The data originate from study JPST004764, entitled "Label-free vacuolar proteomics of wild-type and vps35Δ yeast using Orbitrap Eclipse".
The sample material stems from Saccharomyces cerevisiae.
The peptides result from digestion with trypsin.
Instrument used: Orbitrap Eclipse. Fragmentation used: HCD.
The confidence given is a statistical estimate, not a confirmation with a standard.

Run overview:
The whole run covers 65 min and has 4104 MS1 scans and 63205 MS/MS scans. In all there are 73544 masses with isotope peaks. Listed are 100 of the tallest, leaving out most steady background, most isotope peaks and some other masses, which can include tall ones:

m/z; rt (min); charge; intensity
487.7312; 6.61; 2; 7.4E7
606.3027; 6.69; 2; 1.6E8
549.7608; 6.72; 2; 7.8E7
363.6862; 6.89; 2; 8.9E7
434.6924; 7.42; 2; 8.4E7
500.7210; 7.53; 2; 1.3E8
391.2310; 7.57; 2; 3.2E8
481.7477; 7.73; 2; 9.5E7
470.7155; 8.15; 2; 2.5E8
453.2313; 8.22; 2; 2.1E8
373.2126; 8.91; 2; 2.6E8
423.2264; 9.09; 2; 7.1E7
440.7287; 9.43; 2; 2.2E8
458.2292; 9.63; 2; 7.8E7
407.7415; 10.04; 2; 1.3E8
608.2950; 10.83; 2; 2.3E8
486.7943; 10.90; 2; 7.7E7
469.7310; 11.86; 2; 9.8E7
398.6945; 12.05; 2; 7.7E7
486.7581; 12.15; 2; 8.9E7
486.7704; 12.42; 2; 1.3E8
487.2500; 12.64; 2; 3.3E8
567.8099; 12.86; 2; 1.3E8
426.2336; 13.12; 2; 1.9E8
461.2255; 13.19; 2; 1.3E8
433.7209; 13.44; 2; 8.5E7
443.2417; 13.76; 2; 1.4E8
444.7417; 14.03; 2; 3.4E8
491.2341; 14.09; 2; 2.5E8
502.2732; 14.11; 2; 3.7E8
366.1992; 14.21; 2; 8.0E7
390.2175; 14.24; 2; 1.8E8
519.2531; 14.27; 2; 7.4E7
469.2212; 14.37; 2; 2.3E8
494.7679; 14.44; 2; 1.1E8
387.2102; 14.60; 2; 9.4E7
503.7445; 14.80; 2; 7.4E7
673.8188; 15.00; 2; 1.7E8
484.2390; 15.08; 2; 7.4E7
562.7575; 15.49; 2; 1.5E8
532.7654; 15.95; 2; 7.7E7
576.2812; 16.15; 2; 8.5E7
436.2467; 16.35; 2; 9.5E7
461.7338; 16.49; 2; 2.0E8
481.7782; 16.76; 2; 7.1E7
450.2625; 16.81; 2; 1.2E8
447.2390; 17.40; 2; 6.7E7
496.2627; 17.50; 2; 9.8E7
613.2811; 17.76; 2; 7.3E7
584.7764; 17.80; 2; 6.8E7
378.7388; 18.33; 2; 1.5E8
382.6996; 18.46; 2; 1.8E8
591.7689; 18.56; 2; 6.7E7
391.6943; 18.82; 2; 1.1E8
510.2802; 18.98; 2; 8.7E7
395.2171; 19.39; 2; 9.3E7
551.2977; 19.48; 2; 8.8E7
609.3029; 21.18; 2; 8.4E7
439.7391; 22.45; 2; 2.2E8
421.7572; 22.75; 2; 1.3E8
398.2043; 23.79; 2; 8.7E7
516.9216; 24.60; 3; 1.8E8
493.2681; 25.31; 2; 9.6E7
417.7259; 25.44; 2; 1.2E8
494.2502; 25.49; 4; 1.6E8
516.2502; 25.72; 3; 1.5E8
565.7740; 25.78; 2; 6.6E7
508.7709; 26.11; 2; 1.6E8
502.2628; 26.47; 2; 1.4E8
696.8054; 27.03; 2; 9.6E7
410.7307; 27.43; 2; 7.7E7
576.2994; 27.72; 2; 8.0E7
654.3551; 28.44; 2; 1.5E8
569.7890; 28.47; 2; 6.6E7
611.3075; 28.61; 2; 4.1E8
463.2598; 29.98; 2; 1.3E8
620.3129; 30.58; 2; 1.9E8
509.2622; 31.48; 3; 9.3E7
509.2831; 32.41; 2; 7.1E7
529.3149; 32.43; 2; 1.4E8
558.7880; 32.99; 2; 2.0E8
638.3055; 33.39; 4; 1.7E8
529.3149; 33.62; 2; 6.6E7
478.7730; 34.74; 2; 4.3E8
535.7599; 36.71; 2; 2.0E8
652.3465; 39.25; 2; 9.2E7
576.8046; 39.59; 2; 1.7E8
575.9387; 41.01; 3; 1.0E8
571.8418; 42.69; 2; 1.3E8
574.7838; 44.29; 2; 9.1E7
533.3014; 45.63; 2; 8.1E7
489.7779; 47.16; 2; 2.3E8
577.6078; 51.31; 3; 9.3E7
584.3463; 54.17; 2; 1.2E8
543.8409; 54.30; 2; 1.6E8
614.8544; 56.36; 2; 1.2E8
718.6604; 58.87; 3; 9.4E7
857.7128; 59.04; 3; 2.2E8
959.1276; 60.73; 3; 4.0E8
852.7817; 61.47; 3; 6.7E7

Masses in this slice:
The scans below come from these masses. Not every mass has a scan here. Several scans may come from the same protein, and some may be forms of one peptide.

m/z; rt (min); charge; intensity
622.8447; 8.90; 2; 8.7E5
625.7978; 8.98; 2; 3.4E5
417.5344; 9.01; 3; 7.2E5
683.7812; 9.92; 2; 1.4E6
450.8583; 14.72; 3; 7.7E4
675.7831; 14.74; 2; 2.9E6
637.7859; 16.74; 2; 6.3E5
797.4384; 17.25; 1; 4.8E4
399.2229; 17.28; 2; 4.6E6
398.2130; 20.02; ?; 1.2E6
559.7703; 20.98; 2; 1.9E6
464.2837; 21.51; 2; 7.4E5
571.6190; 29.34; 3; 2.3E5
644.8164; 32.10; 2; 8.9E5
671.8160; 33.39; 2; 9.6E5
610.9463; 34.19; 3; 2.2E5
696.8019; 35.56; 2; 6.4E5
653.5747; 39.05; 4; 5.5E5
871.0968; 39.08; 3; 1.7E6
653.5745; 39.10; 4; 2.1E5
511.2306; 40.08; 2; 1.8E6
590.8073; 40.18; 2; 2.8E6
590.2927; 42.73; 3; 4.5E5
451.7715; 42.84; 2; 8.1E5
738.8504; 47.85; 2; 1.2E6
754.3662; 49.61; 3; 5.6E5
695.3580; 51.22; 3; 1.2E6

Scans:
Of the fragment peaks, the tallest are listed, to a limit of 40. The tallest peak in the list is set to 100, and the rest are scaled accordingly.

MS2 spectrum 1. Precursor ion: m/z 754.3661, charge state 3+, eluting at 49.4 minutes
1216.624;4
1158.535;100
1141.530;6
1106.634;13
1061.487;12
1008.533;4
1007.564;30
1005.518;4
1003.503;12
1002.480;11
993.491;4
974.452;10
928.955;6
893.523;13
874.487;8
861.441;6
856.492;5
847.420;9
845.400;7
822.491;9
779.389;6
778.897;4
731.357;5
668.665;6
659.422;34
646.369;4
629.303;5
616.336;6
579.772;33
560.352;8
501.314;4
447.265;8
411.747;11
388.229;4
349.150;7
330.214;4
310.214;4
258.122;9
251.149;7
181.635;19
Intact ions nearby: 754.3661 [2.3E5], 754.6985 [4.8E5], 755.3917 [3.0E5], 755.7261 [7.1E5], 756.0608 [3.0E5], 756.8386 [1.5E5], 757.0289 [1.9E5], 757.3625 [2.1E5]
Annotation: 1002.480 y17²⁺, 847.420 y15²⁺, 258.122 b2, 874.487 y8, 928.955 y16²⁺, 856.492 y8-H2O, 993.491 y17-H2O²⁺, 646.369 y6, 778.897 y14²⁺
Suggested sequence: AWFYHSEISHELDISEGLK, probability 90%

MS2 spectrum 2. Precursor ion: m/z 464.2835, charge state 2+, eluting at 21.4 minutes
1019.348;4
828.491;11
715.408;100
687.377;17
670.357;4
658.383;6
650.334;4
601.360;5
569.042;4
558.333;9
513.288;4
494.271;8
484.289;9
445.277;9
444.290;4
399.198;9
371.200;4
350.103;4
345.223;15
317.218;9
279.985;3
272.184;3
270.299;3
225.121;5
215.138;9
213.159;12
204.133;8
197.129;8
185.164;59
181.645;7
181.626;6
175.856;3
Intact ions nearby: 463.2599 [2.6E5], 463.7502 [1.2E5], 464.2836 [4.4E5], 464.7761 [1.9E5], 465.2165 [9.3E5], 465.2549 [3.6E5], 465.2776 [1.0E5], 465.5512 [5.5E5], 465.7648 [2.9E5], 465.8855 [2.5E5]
Annotation: 715.408 y9, 185.164 a2, 213.159 b2, 828.491 y10, 445.277 y5, 317.218 y3, 204.133 y2, 658.383 y8, 601.360 y7
Suggested sequence: VIGGGVGAIGK, probability 99%

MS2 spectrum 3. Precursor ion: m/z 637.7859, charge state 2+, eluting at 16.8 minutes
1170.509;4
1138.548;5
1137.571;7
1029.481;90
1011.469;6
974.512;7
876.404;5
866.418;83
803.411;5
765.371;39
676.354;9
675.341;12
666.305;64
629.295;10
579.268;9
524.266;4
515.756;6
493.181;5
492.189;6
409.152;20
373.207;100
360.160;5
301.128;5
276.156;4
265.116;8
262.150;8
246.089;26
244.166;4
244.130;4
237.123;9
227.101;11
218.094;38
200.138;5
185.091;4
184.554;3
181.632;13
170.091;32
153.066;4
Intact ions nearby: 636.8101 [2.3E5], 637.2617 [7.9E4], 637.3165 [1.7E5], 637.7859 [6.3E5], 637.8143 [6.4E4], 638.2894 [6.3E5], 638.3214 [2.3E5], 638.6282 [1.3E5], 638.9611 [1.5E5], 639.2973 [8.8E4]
Annotation: 1029.481 y9, 866.418 y8, 666.305 y6, 765.371 y7, 218.094 a2, 246.089 b2, 409.152 b3, 579.268 y5, 237.123 internal-YT-CO, 265.116 internal-YT, 262.150 y2, 1011.469 y9-H2O, 492.189 b4-H2O
Suggested sequence: NMYTVSSTESR, probability 99%

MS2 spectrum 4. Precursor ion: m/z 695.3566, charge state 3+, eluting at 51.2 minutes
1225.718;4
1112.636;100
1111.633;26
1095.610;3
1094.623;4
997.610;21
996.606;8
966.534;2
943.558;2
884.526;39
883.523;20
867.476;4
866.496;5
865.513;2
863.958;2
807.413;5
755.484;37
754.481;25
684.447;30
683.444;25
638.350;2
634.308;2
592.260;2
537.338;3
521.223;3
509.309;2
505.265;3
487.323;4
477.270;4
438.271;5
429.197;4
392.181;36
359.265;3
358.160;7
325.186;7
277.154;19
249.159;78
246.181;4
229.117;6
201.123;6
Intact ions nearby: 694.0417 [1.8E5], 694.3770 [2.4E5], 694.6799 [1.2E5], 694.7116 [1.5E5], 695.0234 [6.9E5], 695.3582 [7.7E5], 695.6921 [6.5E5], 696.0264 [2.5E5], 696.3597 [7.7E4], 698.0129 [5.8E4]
Annotation: 358.160 b3, 807.413 y14²⁺, 863.958 y15²⁺
Suggested sequence: EDIIANNAIEEIDRNLNK, probability 60%

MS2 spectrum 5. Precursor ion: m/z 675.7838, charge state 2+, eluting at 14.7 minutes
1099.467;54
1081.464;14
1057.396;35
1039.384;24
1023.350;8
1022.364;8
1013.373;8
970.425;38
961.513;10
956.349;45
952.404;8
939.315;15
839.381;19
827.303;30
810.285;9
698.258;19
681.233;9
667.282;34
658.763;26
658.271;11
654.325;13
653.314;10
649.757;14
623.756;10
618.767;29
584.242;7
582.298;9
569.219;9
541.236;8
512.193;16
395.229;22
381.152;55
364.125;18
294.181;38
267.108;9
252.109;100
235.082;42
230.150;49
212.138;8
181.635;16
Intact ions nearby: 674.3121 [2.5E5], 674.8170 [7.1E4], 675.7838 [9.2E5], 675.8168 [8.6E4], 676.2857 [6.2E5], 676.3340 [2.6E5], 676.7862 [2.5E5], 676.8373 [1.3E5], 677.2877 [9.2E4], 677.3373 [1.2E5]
Annotation: 252.109 b2, 381.152 b3, 1099.467 y9, 230.150 internal-TK, 956.349 b8, 235.082 b2-NH3, 970.425 y8, 294.181 y2, 1057.396 b9, 667.282 parent-NH3²⁺, 827.303 b7, 618.767 y10²⁺, 1039.384 b9-H2O, 395.229 y3, 698.258 b6, 839.381 y7, 364.125 b3-NH3, 512.193 b4, 939.315 b8-NH3, 1081.464 y9-H2O, 653.314 y5, 569.219 b5, 267.108 internal-HE, 681.233 b6-NH3, 810.285 b7-NH3, 952.404 y8-H2O, 212.138 internal-TK-H2O, 541.236 y9-H2O²⁺, 584.242 b10-H2O²⁺
Suggested sequence: NHEMGEEETKF, probability 99%

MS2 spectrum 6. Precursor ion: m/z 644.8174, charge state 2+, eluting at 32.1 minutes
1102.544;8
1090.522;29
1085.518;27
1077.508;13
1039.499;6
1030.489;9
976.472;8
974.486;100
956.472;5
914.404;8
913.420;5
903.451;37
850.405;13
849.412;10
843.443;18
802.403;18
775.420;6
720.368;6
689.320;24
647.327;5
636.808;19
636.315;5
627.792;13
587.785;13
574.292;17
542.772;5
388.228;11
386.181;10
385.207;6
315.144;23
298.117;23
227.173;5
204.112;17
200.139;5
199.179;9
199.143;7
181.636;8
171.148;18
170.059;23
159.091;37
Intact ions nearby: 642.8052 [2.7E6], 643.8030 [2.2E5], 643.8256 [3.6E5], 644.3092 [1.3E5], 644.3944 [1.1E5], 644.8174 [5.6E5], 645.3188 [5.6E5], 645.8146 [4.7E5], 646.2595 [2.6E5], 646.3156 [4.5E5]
Annotation: 974.486 y9, 903.451 y8, 159.091 W immonium, 1085.518 y10-NH3, 689.320 y6, 298.117 b2-NH3, 315.144 b2, 802.403 y7, 574.292 y5, 388.228 y3, 386.181 b3, 1102.544 y10, 542.772 y10-H2O²⁺, 956.472 y9-H2O
Suggested sequence: WQATLDADVNR, probability 99%

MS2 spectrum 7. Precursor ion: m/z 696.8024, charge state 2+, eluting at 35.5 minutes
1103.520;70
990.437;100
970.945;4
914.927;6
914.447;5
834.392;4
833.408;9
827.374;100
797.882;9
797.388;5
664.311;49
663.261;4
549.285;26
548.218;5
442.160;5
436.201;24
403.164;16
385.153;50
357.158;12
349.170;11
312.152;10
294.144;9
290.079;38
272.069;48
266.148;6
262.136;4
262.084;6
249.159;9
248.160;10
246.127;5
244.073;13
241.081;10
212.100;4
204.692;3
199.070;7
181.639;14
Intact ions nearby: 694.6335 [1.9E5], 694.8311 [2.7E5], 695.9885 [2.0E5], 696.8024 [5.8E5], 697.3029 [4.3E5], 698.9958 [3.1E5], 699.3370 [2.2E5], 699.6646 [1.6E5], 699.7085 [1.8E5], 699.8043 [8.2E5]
Annotation: 827.374 y7, 990.437 y8, 1103.520 y9, 385.153 b3-H2O, 664.311 y6, 272.069 b2-H2O, 290.079 b2, 549.285 y5, 436.201 y4, 403.164 b3, 349.170 y3, 262.084 a2, 442.160 internal-YYD, 548.218 b4-H2O, 262.136 y2
Suggested sequence: EC(+57.02)LYYDLSSDK, probability 99%

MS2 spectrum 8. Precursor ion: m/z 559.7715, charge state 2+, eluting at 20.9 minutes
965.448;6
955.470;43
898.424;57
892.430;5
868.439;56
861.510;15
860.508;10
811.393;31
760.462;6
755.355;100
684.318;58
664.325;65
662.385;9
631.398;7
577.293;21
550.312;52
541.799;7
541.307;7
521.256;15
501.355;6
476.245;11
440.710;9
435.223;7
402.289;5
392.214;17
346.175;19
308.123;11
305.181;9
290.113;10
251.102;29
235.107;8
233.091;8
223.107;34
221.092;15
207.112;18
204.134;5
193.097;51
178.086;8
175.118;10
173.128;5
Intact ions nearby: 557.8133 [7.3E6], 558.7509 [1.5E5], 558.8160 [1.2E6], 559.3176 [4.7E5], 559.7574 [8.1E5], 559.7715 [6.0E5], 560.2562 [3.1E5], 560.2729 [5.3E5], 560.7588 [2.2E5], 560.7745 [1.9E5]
Annotation: 755.355 y7, 684.318 y6, 868.439 y8, 955.470 y9, 223.107 a2, 251.102 b2, 346.175 b3-H2O, 207.112 internal-AY-CO, 392.214 y4, 521.256 y5, 305.181 y3, 235.107 internal-AY, 233.091 b2-H2O, 435.223 b4, 204.134 y2
Suggested sequence: YSIAYESTGK, probability 99%

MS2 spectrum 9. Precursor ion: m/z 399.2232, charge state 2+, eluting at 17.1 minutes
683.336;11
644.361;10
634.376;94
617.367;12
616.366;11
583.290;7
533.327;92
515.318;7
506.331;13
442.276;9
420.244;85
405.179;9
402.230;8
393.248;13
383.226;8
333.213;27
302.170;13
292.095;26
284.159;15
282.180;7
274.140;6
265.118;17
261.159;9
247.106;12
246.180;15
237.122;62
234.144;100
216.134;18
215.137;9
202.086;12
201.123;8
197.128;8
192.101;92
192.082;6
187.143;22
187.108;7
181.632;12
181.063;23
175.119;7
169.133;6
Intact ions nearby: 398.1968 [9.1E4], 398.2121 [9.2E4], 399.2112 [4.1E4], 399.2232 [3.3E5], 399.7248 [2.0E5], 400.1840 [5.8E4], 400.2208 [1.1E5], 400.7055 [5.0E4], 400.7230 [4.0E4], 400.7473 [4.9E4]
Annotation: 234.144 y2, 634.376 y6, 533.327 y5, 420.244 y4, 237.122 a2, 333.213 y3, 187.143 internal-TI-CO, 216.134 y2-H2O, 265.118 b2, 284.159 internal-TIS-H2O, 302.170 internal-TIS, 247.106 b2-H2O, 616.366 y6-H2O, 215.137 internal-TI, 197.128 internal-TI-H2O, 402.230 y4-H2O, 201.123 internal-IS, 187.108 internal-SV, 515.318 y5-H2O, 274.140 internal-SVS
Suggested sequence: YTISVSK, probability 90%

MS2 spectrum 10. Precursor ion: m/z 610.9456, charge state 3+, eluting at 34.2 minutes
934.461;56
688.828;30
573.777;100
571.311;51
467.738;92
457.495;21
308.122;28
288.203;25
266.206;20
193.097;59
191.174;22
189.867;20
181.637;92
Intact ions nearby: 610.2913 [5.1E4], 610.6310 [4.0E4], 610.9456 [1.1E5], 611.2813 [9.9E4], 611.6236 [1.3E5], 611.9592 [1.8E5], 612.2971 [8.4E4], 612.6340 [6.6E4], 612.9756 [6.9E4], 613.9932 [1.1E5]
Annotation: 573.777 y10²⁺, 467.738 y8²⁺, 193.097 a2, 934.461 y8, 571.311 y5, 688.828 y12²⁺, 308.122 b3, 288.203 y2
Suggested sequence: GYSFTEPDPEHPGELR, probability 90%

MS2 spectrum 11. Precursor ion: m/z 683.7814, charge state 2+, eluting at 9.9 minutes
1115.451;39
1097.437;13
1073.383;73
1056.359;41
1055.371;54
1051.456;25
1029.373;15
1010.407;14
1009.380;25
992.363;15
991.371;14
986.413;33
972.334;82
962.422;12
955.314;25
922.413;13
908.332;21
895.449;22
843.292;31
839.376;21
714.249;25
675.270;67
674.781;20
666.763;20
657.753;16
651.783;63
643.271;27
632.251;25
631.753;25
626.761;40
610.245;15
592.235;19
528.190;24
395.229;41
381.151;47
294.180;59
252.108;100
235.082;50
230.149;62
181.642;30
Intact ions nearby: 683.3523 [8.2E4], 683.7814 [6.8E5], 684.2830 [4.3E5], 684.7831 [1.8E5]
Against scan 5, this peptide measures about 16.00 Da heavier. Recurring here: scan 5's b2, b3, y2, y3 and y7. Shifted by that mass: scan 5's b4 to 528.190, b6 to 714.249, b7 to 843.292, b8 to 972.334, b9 to 1073.383.
Annotation: 252.108 b2, 972.334 b8, 1073.383 b9, 675.270 parent-NH3²⁺, 651.783 parent-CH4SO²⁺, 230.149 internal-TK, 294.180 y2, 1055.371 b9-H2O, 235.082 b2-NH3, 381.151 b3, 395.229 y3, 1056.359 b9-NH3, 626.761 y10²⁺, 1115.451 y9, 986.413 y8, 843.292 b7, 1051.456 y9-CH4SO, 1009.380 b9-CH4SO, 714.249 b6, 955.314 b8-NH3, 528.190 b4, 839.376 y7, 908.332 b8-CH4SO, 674.781 parent-H2O²⁺, 592.235 b10-H2O²⁺, 922.413 y8-CH4SO, 1097.437 y9-H2O
Suggested sequence: NHEM(+15.99)GEEETKF, probability 99%

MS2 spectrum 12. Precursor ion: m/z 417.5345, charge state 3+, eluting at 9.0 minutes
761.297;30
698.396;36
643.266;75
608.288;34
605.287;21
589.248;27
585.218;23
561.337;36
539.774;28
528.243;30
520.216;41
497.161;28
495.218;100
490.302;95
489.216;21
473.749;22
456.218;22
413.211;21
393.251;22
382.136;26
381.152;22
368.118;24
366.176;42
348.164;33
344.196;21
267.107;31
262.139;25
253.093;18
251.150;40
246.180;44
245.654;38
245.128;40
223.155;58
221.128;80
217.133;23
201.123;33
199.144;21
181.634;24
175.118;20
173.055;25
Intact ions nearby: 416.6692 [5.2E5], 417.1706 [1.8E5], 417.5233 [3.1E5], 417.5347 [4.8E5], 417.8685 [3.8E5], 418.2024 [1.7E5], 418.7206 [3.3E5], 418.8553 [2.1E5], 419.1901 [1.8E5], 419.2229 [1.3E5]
Annotation: 490.302 y4, 246.180 y2, 245.654 y4²⁺, 561.337 y5, 698.396 y6, 761.297 b7, 539.774 y9²⁺, 173.055 b2, 393.251 y3, 473.749 y8-H2O²⁺, 381.152 b7²⁺, 344.196 internal-PFV
Suggested sequence: GDNEHHAPFVK, probability 99%

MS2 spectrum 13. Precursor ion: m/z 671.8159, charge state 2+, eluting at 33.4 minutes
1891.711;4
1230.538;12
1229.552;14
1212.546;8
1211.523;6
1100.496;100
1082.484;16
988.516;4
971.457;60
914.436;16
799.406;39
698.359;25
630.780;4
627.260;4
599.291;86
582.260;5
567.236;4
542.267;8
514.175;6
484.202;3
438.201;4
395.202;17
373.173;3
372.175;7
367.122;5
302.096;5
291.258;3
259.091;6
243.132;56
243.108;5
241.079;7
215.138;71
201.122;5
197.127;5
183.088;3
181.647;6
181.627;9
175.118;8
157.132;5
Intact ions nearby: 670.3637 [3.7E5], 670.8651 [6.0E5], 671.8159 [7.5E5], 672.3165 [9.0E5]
Annotation: 1100.496 y10, 599.291 y5, 215.138 a2, 971.457 y9, 243.132 b2, 799.406 y7, 698.359 y6, 395.202 y3, 914.436 y8, 1082.484 y10-H2O, 175.118 y1, 542.267 y4, 372.175 b3, 241.079 internal-EE-H2O, 259.091 internal-EE, 1211.523 y11-H2O, 582.260 y5-NH3, 302.096 internal-EGD, 201.122 internal-TV, 627.260 b6-H2O, 373.173 internal-GDTV
Suggested sequence: LEEGDTVGFGYR, probability 99%

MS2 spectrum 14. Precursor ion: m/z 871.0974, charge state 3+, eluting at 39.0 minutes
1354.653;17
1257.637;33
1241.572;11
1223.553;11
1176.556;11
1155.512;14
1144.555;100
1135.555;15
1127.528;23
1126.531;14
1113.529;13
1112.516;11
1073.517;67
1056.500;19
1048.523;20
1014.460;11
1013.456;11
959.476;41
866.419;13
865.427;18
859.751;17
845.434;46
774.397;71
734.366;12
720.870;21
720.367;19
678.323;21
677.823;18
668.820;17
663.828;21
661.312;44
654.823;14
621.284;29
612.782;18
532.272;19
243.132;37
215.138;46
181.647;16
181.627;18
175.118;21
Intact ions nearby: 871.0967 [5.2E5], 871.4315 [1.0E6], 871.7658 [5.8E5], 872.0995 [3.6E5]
Annotation: 1144.555 y10, 774.397 y6, 1073.517 y9, 215.138 a2, 845.434 y7, 661.312 y5, 959.476 y8, 243.132 b2, 1257.637 y11, 621.284 b11²⁺, 1127.528 y10-NH3, 678.323 b12²⁺+i, 175.118 y1, 1048.523 y18²⁺, 1056.500 y9-NH3, 532.272 y4, 865.427 parent-NH3³⁺, 677.823 b12²⁺, 1354.653 b12, 668.820 b12-H2O²⁺, 1135.555 y20²⁺, 1126.531 b10, 734.366 b13²⁺, 1241.572 b11, 1223.553 b11-H2O, 1176.556 y21-NH3²⁺
Suggested sequence: EIVSSHESKEDIIANNAIEEIDR, probability 99%

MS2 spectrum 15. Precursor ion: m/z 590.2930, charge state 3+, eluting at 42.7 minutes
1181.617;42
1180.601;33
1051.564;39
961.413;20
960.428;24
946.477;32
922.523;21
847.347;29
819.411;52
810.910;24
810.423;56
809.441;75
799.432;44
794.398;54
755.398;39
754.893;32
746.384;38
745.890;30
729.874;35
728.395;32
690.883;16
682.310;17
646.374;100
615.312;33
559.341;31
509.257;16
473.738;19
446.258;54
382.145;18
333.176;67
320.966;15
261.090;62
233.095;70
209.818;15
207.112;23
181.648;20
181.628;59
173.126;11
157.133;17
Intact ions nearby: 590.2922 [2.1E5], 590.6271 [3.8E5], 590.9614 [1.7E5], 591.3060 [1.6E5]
Annotation: 646.374 y6, 809.441 y7, 233.095 a2, 333.176 y3, 261.090 b2, 446.258 y4, 819.411 y14²⁺, 1051.564 y9, 755.398 y13²⁺+i, 746.384 y13-NH3²⁺, 1180.601 y10, 754.893 y13²⁺, 559.341 y5, 745.890 y13-H2O²⁺, 847.347 b7, 960.428 b8, 810.910 y14-NH3²⁺, 922.523 y8
Suggested sequence: MEEAKEELYSIIGEK, probability 99%

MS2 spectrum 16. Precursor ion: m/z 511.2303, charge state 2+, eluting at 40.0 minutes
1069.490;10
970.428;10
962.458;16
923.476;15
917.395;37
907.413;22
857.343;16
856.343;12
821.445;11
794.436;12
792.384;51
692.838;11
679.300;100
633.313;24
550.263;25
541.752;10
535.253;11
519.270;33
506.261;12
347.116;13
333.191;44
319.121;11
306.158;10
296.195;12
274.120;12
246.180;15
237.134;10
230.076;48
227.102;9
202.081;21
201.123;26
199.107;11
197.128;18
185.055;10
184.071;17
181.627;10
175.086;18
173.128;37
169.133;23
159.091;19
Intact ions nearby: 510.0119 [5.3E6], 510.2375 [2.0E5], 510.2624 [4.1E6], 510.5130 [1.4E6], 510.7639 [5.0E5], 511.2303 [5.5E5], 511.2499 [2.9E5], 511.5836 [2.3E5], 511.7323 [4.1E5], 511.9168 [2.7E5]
Annotation: 679.300 y4, 792.384 y5, 230.076 b2, 333.191 y2, 519.270 y3, 907.413 y6, 202.081 a2, 159.091 W immonium, 857.343 b6-H2O, 347.116 internal-C(+57.02)W, 274.120 internal-IC(+57.02), 319.121 internal-C(+57.02)W-CO
Suggested sequence: NDIC(+57.02)WWK, probability 99%

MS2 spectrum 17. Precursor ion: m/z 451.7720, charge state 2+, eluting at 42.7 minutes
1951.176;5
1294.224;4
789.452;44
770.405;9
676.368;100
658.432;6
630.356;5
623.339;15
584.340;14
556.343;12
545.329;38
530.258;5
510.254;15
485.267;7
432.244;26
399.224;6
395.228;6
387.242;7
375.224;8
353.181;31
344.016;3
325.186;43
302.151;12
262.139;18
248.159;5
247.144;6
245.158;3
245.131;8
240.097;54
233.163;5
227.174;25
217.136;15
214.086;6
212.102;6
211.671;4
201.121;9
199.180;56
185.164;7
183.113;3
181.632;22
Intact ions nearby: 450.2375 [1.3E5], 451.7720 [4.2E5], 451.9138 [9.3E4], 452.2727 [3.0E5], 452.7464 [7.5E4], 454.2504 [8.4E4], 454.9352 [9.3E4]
Annotation: 676.368 y6, 199.180 a2, 789.452 y7, 545.329 y5, 432.244 y4, 227.174 b2, 262.139 y2, 217.136 internal-LM-CO, 302.151 internal-MLG, 245.131 internal-LM, 375.224 y3, 395.228 y7²⁺, 399.224 internal-LGLD
Suggested sequence: ILMLGLDK, probability 99%

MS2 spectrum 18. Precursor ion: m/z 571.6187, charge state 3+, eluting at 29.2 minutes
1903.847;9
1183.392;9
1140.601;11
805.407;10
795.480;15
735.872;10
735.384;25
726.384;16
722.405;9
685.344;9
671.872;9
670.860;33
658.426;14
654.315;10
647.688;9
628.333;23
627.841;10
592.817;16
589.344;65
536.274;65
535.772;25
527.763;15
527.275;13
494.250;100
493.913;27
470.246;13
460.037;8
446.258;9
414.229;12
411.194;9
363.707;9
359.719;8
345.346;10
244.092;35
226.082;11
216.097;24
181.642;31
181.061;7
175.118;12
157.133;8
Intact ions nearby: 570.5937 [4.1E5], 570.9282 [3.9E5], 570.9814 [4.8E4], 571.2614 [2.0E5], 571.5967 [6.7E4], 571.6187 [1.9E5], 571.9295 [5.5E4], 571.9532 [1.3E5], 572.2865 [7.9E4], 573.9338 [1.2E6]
Annotation: 244.092 b2, 670.860 y12²⁺, 735.384 y13²⁺, 216.097 a2, 726.384 y13-H2O²⁺, 795.480 y7, 658.426 y6, 175.118 y1, 1140.601 y10, 226.082 b2-H2O
Suggested sequence: NEESLSEEHASLLVR, probability 90%

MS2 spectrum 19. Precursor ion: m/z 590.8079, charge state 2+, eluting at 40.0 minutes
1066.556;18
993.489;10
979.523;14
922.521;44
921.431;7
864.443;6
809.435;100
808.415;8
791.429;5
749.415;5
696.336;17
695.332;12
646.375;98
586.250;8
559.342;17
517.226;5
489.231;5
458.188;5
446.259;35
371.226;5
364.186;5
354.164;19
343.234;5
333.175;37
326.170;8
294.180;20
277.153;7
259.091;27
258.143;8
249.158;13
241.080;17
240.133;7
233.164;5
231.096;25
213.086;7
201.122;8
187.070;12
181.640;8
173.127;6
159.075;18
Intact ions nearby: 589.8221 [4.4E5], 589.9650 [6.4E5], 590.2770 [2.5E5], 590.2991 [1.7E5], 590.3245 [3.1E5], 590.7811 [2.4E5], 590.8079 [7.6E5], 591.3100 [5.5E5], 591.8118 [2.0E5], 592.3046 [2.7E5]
Against scan 15, this peptide measures about 588.26 Da lighter. Shared peaks include scan 15's y3, y4, y5, y6, y7 and y8. Shifted by that mass: scan 15's b7 to 259.091 (b2 here).
Annotation: 809.435 y7, 646.375 y6, 922.521 y8, 333.175 y3, 446.259 y4, 259.091 b2, 231.096 a2, 354.164 b3-H2O, 159.075 internal-GE-CO, 241.080 b2-H2O, 559.342 y5, 249.158 internal-LY-CO, 187.070 internal-GE, 201.122 internal-SI, 258.143 y2-H2O, 277.153 internal-LY, 173.127 internal-SI-CO, 371.226 internal-SIIG, 364.186 internal-LYS, 791.429 y7-H2O, 517.226 b4-H2O
Suggested sequence: EELYSIIGEK, probability 99%

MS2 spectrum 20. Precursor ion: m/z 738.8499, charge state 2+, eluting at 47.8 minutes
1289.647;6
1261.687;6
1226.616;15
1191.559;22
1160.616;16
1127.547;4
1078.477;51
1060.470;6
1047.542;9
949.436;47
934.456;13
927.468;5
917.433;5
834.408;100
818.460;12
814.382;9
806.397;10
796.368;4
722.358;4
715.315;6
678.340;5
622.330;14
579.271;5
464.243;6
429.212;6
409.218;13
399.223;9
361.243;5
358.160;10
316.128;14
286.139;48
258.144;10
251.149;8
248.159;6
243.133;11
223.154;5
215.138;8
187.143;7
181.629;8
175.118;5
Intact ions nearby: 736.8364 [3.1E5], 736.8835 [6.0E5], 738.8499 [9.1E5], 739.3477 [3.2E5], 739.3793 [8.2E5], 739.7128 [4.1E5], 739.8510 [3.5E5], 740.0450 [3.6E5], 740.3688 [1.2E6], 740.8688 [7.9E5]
Annotation: 834.408 y7, 1078.477 y9, 286.139 b3, 949.436 y8, 1191.559 y10, 622.330 y5, 409.218 y3, 243.133 internal-LE, 258.144 a3, 358.160 internal-LED, 399.223 b4, 215.138 internal-LE-CO, 1060.470 y9-H2O, 175.118 y1
Suggested sequence: DGLLEDPDNVSFR, probability 99%
Probable co-eluting peptide: WELLQQVDTSTR, charge 2, m/z 738.37; its peaks: 316.128 b2, 429.212 b3, 464.243 y4, 579.271 y5, 678.340 y6, 806.397 y7, 934.456 y8, 1047.542 y9, 1160.616 y10

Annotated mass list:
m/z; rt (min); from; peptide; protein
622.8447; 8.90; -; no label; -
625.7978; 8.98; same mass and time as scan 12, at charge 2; GDNEHHAPFVK; AVT7
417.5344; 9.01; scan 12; GDNEHHAPFVK; AVT7
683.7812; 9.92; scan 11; NHEM(+15.99)GEEETKF; TCB1
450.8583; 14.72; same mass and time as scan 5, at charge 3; NHEMGEEETKF; TCB1
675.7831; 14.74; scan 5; NHEMGEEETKF; TCB1
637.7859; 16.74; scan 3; NMYTVSSTESR; ERP4
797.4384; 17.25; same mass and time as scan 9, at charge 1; YTISVSK; TCB1
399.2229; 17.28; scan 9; YTISVSK; TCB1
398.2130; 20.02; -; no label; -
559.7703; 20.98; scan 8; YSIAYESTGK; SSH4
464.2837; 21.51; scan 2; VIGGGVGAIGK; TCB1
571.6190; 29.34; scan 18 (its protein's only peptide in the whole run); NEESLSEEHASLLVR; MED8 (rests on one peptide)
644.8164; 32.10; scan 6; WQATLDADVNR; FSH1
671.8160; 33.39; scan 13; LEEGDTVGFGYR; SSH4
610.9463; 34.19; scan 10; GYSFTEPDPEHPGELR; FSH1
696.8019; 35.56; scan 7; EC(+57.02)LYYDLSSDK; ERP4
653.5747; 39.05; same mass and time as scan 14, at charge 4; EIVSSHESKEDIIANNAIEEIDR; ERP4
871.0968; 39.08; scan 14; EIVSSHESKEDIIANNAIEEIDR; ERP4
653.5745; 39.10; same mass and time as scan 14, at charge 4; EIVSSHESKEDIIANNAIEEIDR; ERP4
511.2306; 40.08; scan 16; NDIC(+57.02)WWK; AVT7
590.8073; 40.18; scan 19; EELYSIIGEK; ARF3
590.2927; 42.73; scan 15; MEEAKEELYSIIGEK; ARF3
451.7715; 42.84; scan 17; ILMLGLDK; ARF3
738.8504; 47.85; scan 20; DGLLEDPDNVSFR; SSH4
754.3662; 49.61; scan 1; AWFYHSEISHELDISEGLK; FSH1
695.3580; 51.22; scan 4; EDIIANNAIEEIDRNLNK (uncertain); ERP4, if the peptide is right

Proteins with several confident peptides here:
- Scans 1, 6 and 10: 3 peptides of Family of serine hydrolases 1 (FSH1, P38777). These scans cover residues 62-91 and 141-156 of its 243 residues.
- Scans 2, 5, 9 and 11: 3 peptides of Tricalbin-1 (TCB1, Q12466). These scans cover residues 1119-1125, 1148-1158 and 1176-1186 of its 1186 residues.
- Scans 3, 7 and 14: 3 peptides of Protein ERP4 (ERP4, Q12450). These scans cover residues 37-47, 121-143 and 162-172 of its 207 residues. Scan 4 may belong here too.
- Scans 8, 13 and 20: 3 peptides of Protein SSH4 (SSH4, P32343). These scans cover residues 268-277, 293-304 and 348-360 of its 579 residues.
- Scans 12 and 16: 2 peptides of Vacuolar amino acid transporter 7 (AVT7, P40501). These scans cover residues 177-183 and 380-390 of its 490 residues.
- Scans 15, 17 and 19: 3 peptides of ADP-ribosylation factor 3 (ARF3, P40994). These scans cover residues 20-27 and 100-114 of its 183 residues.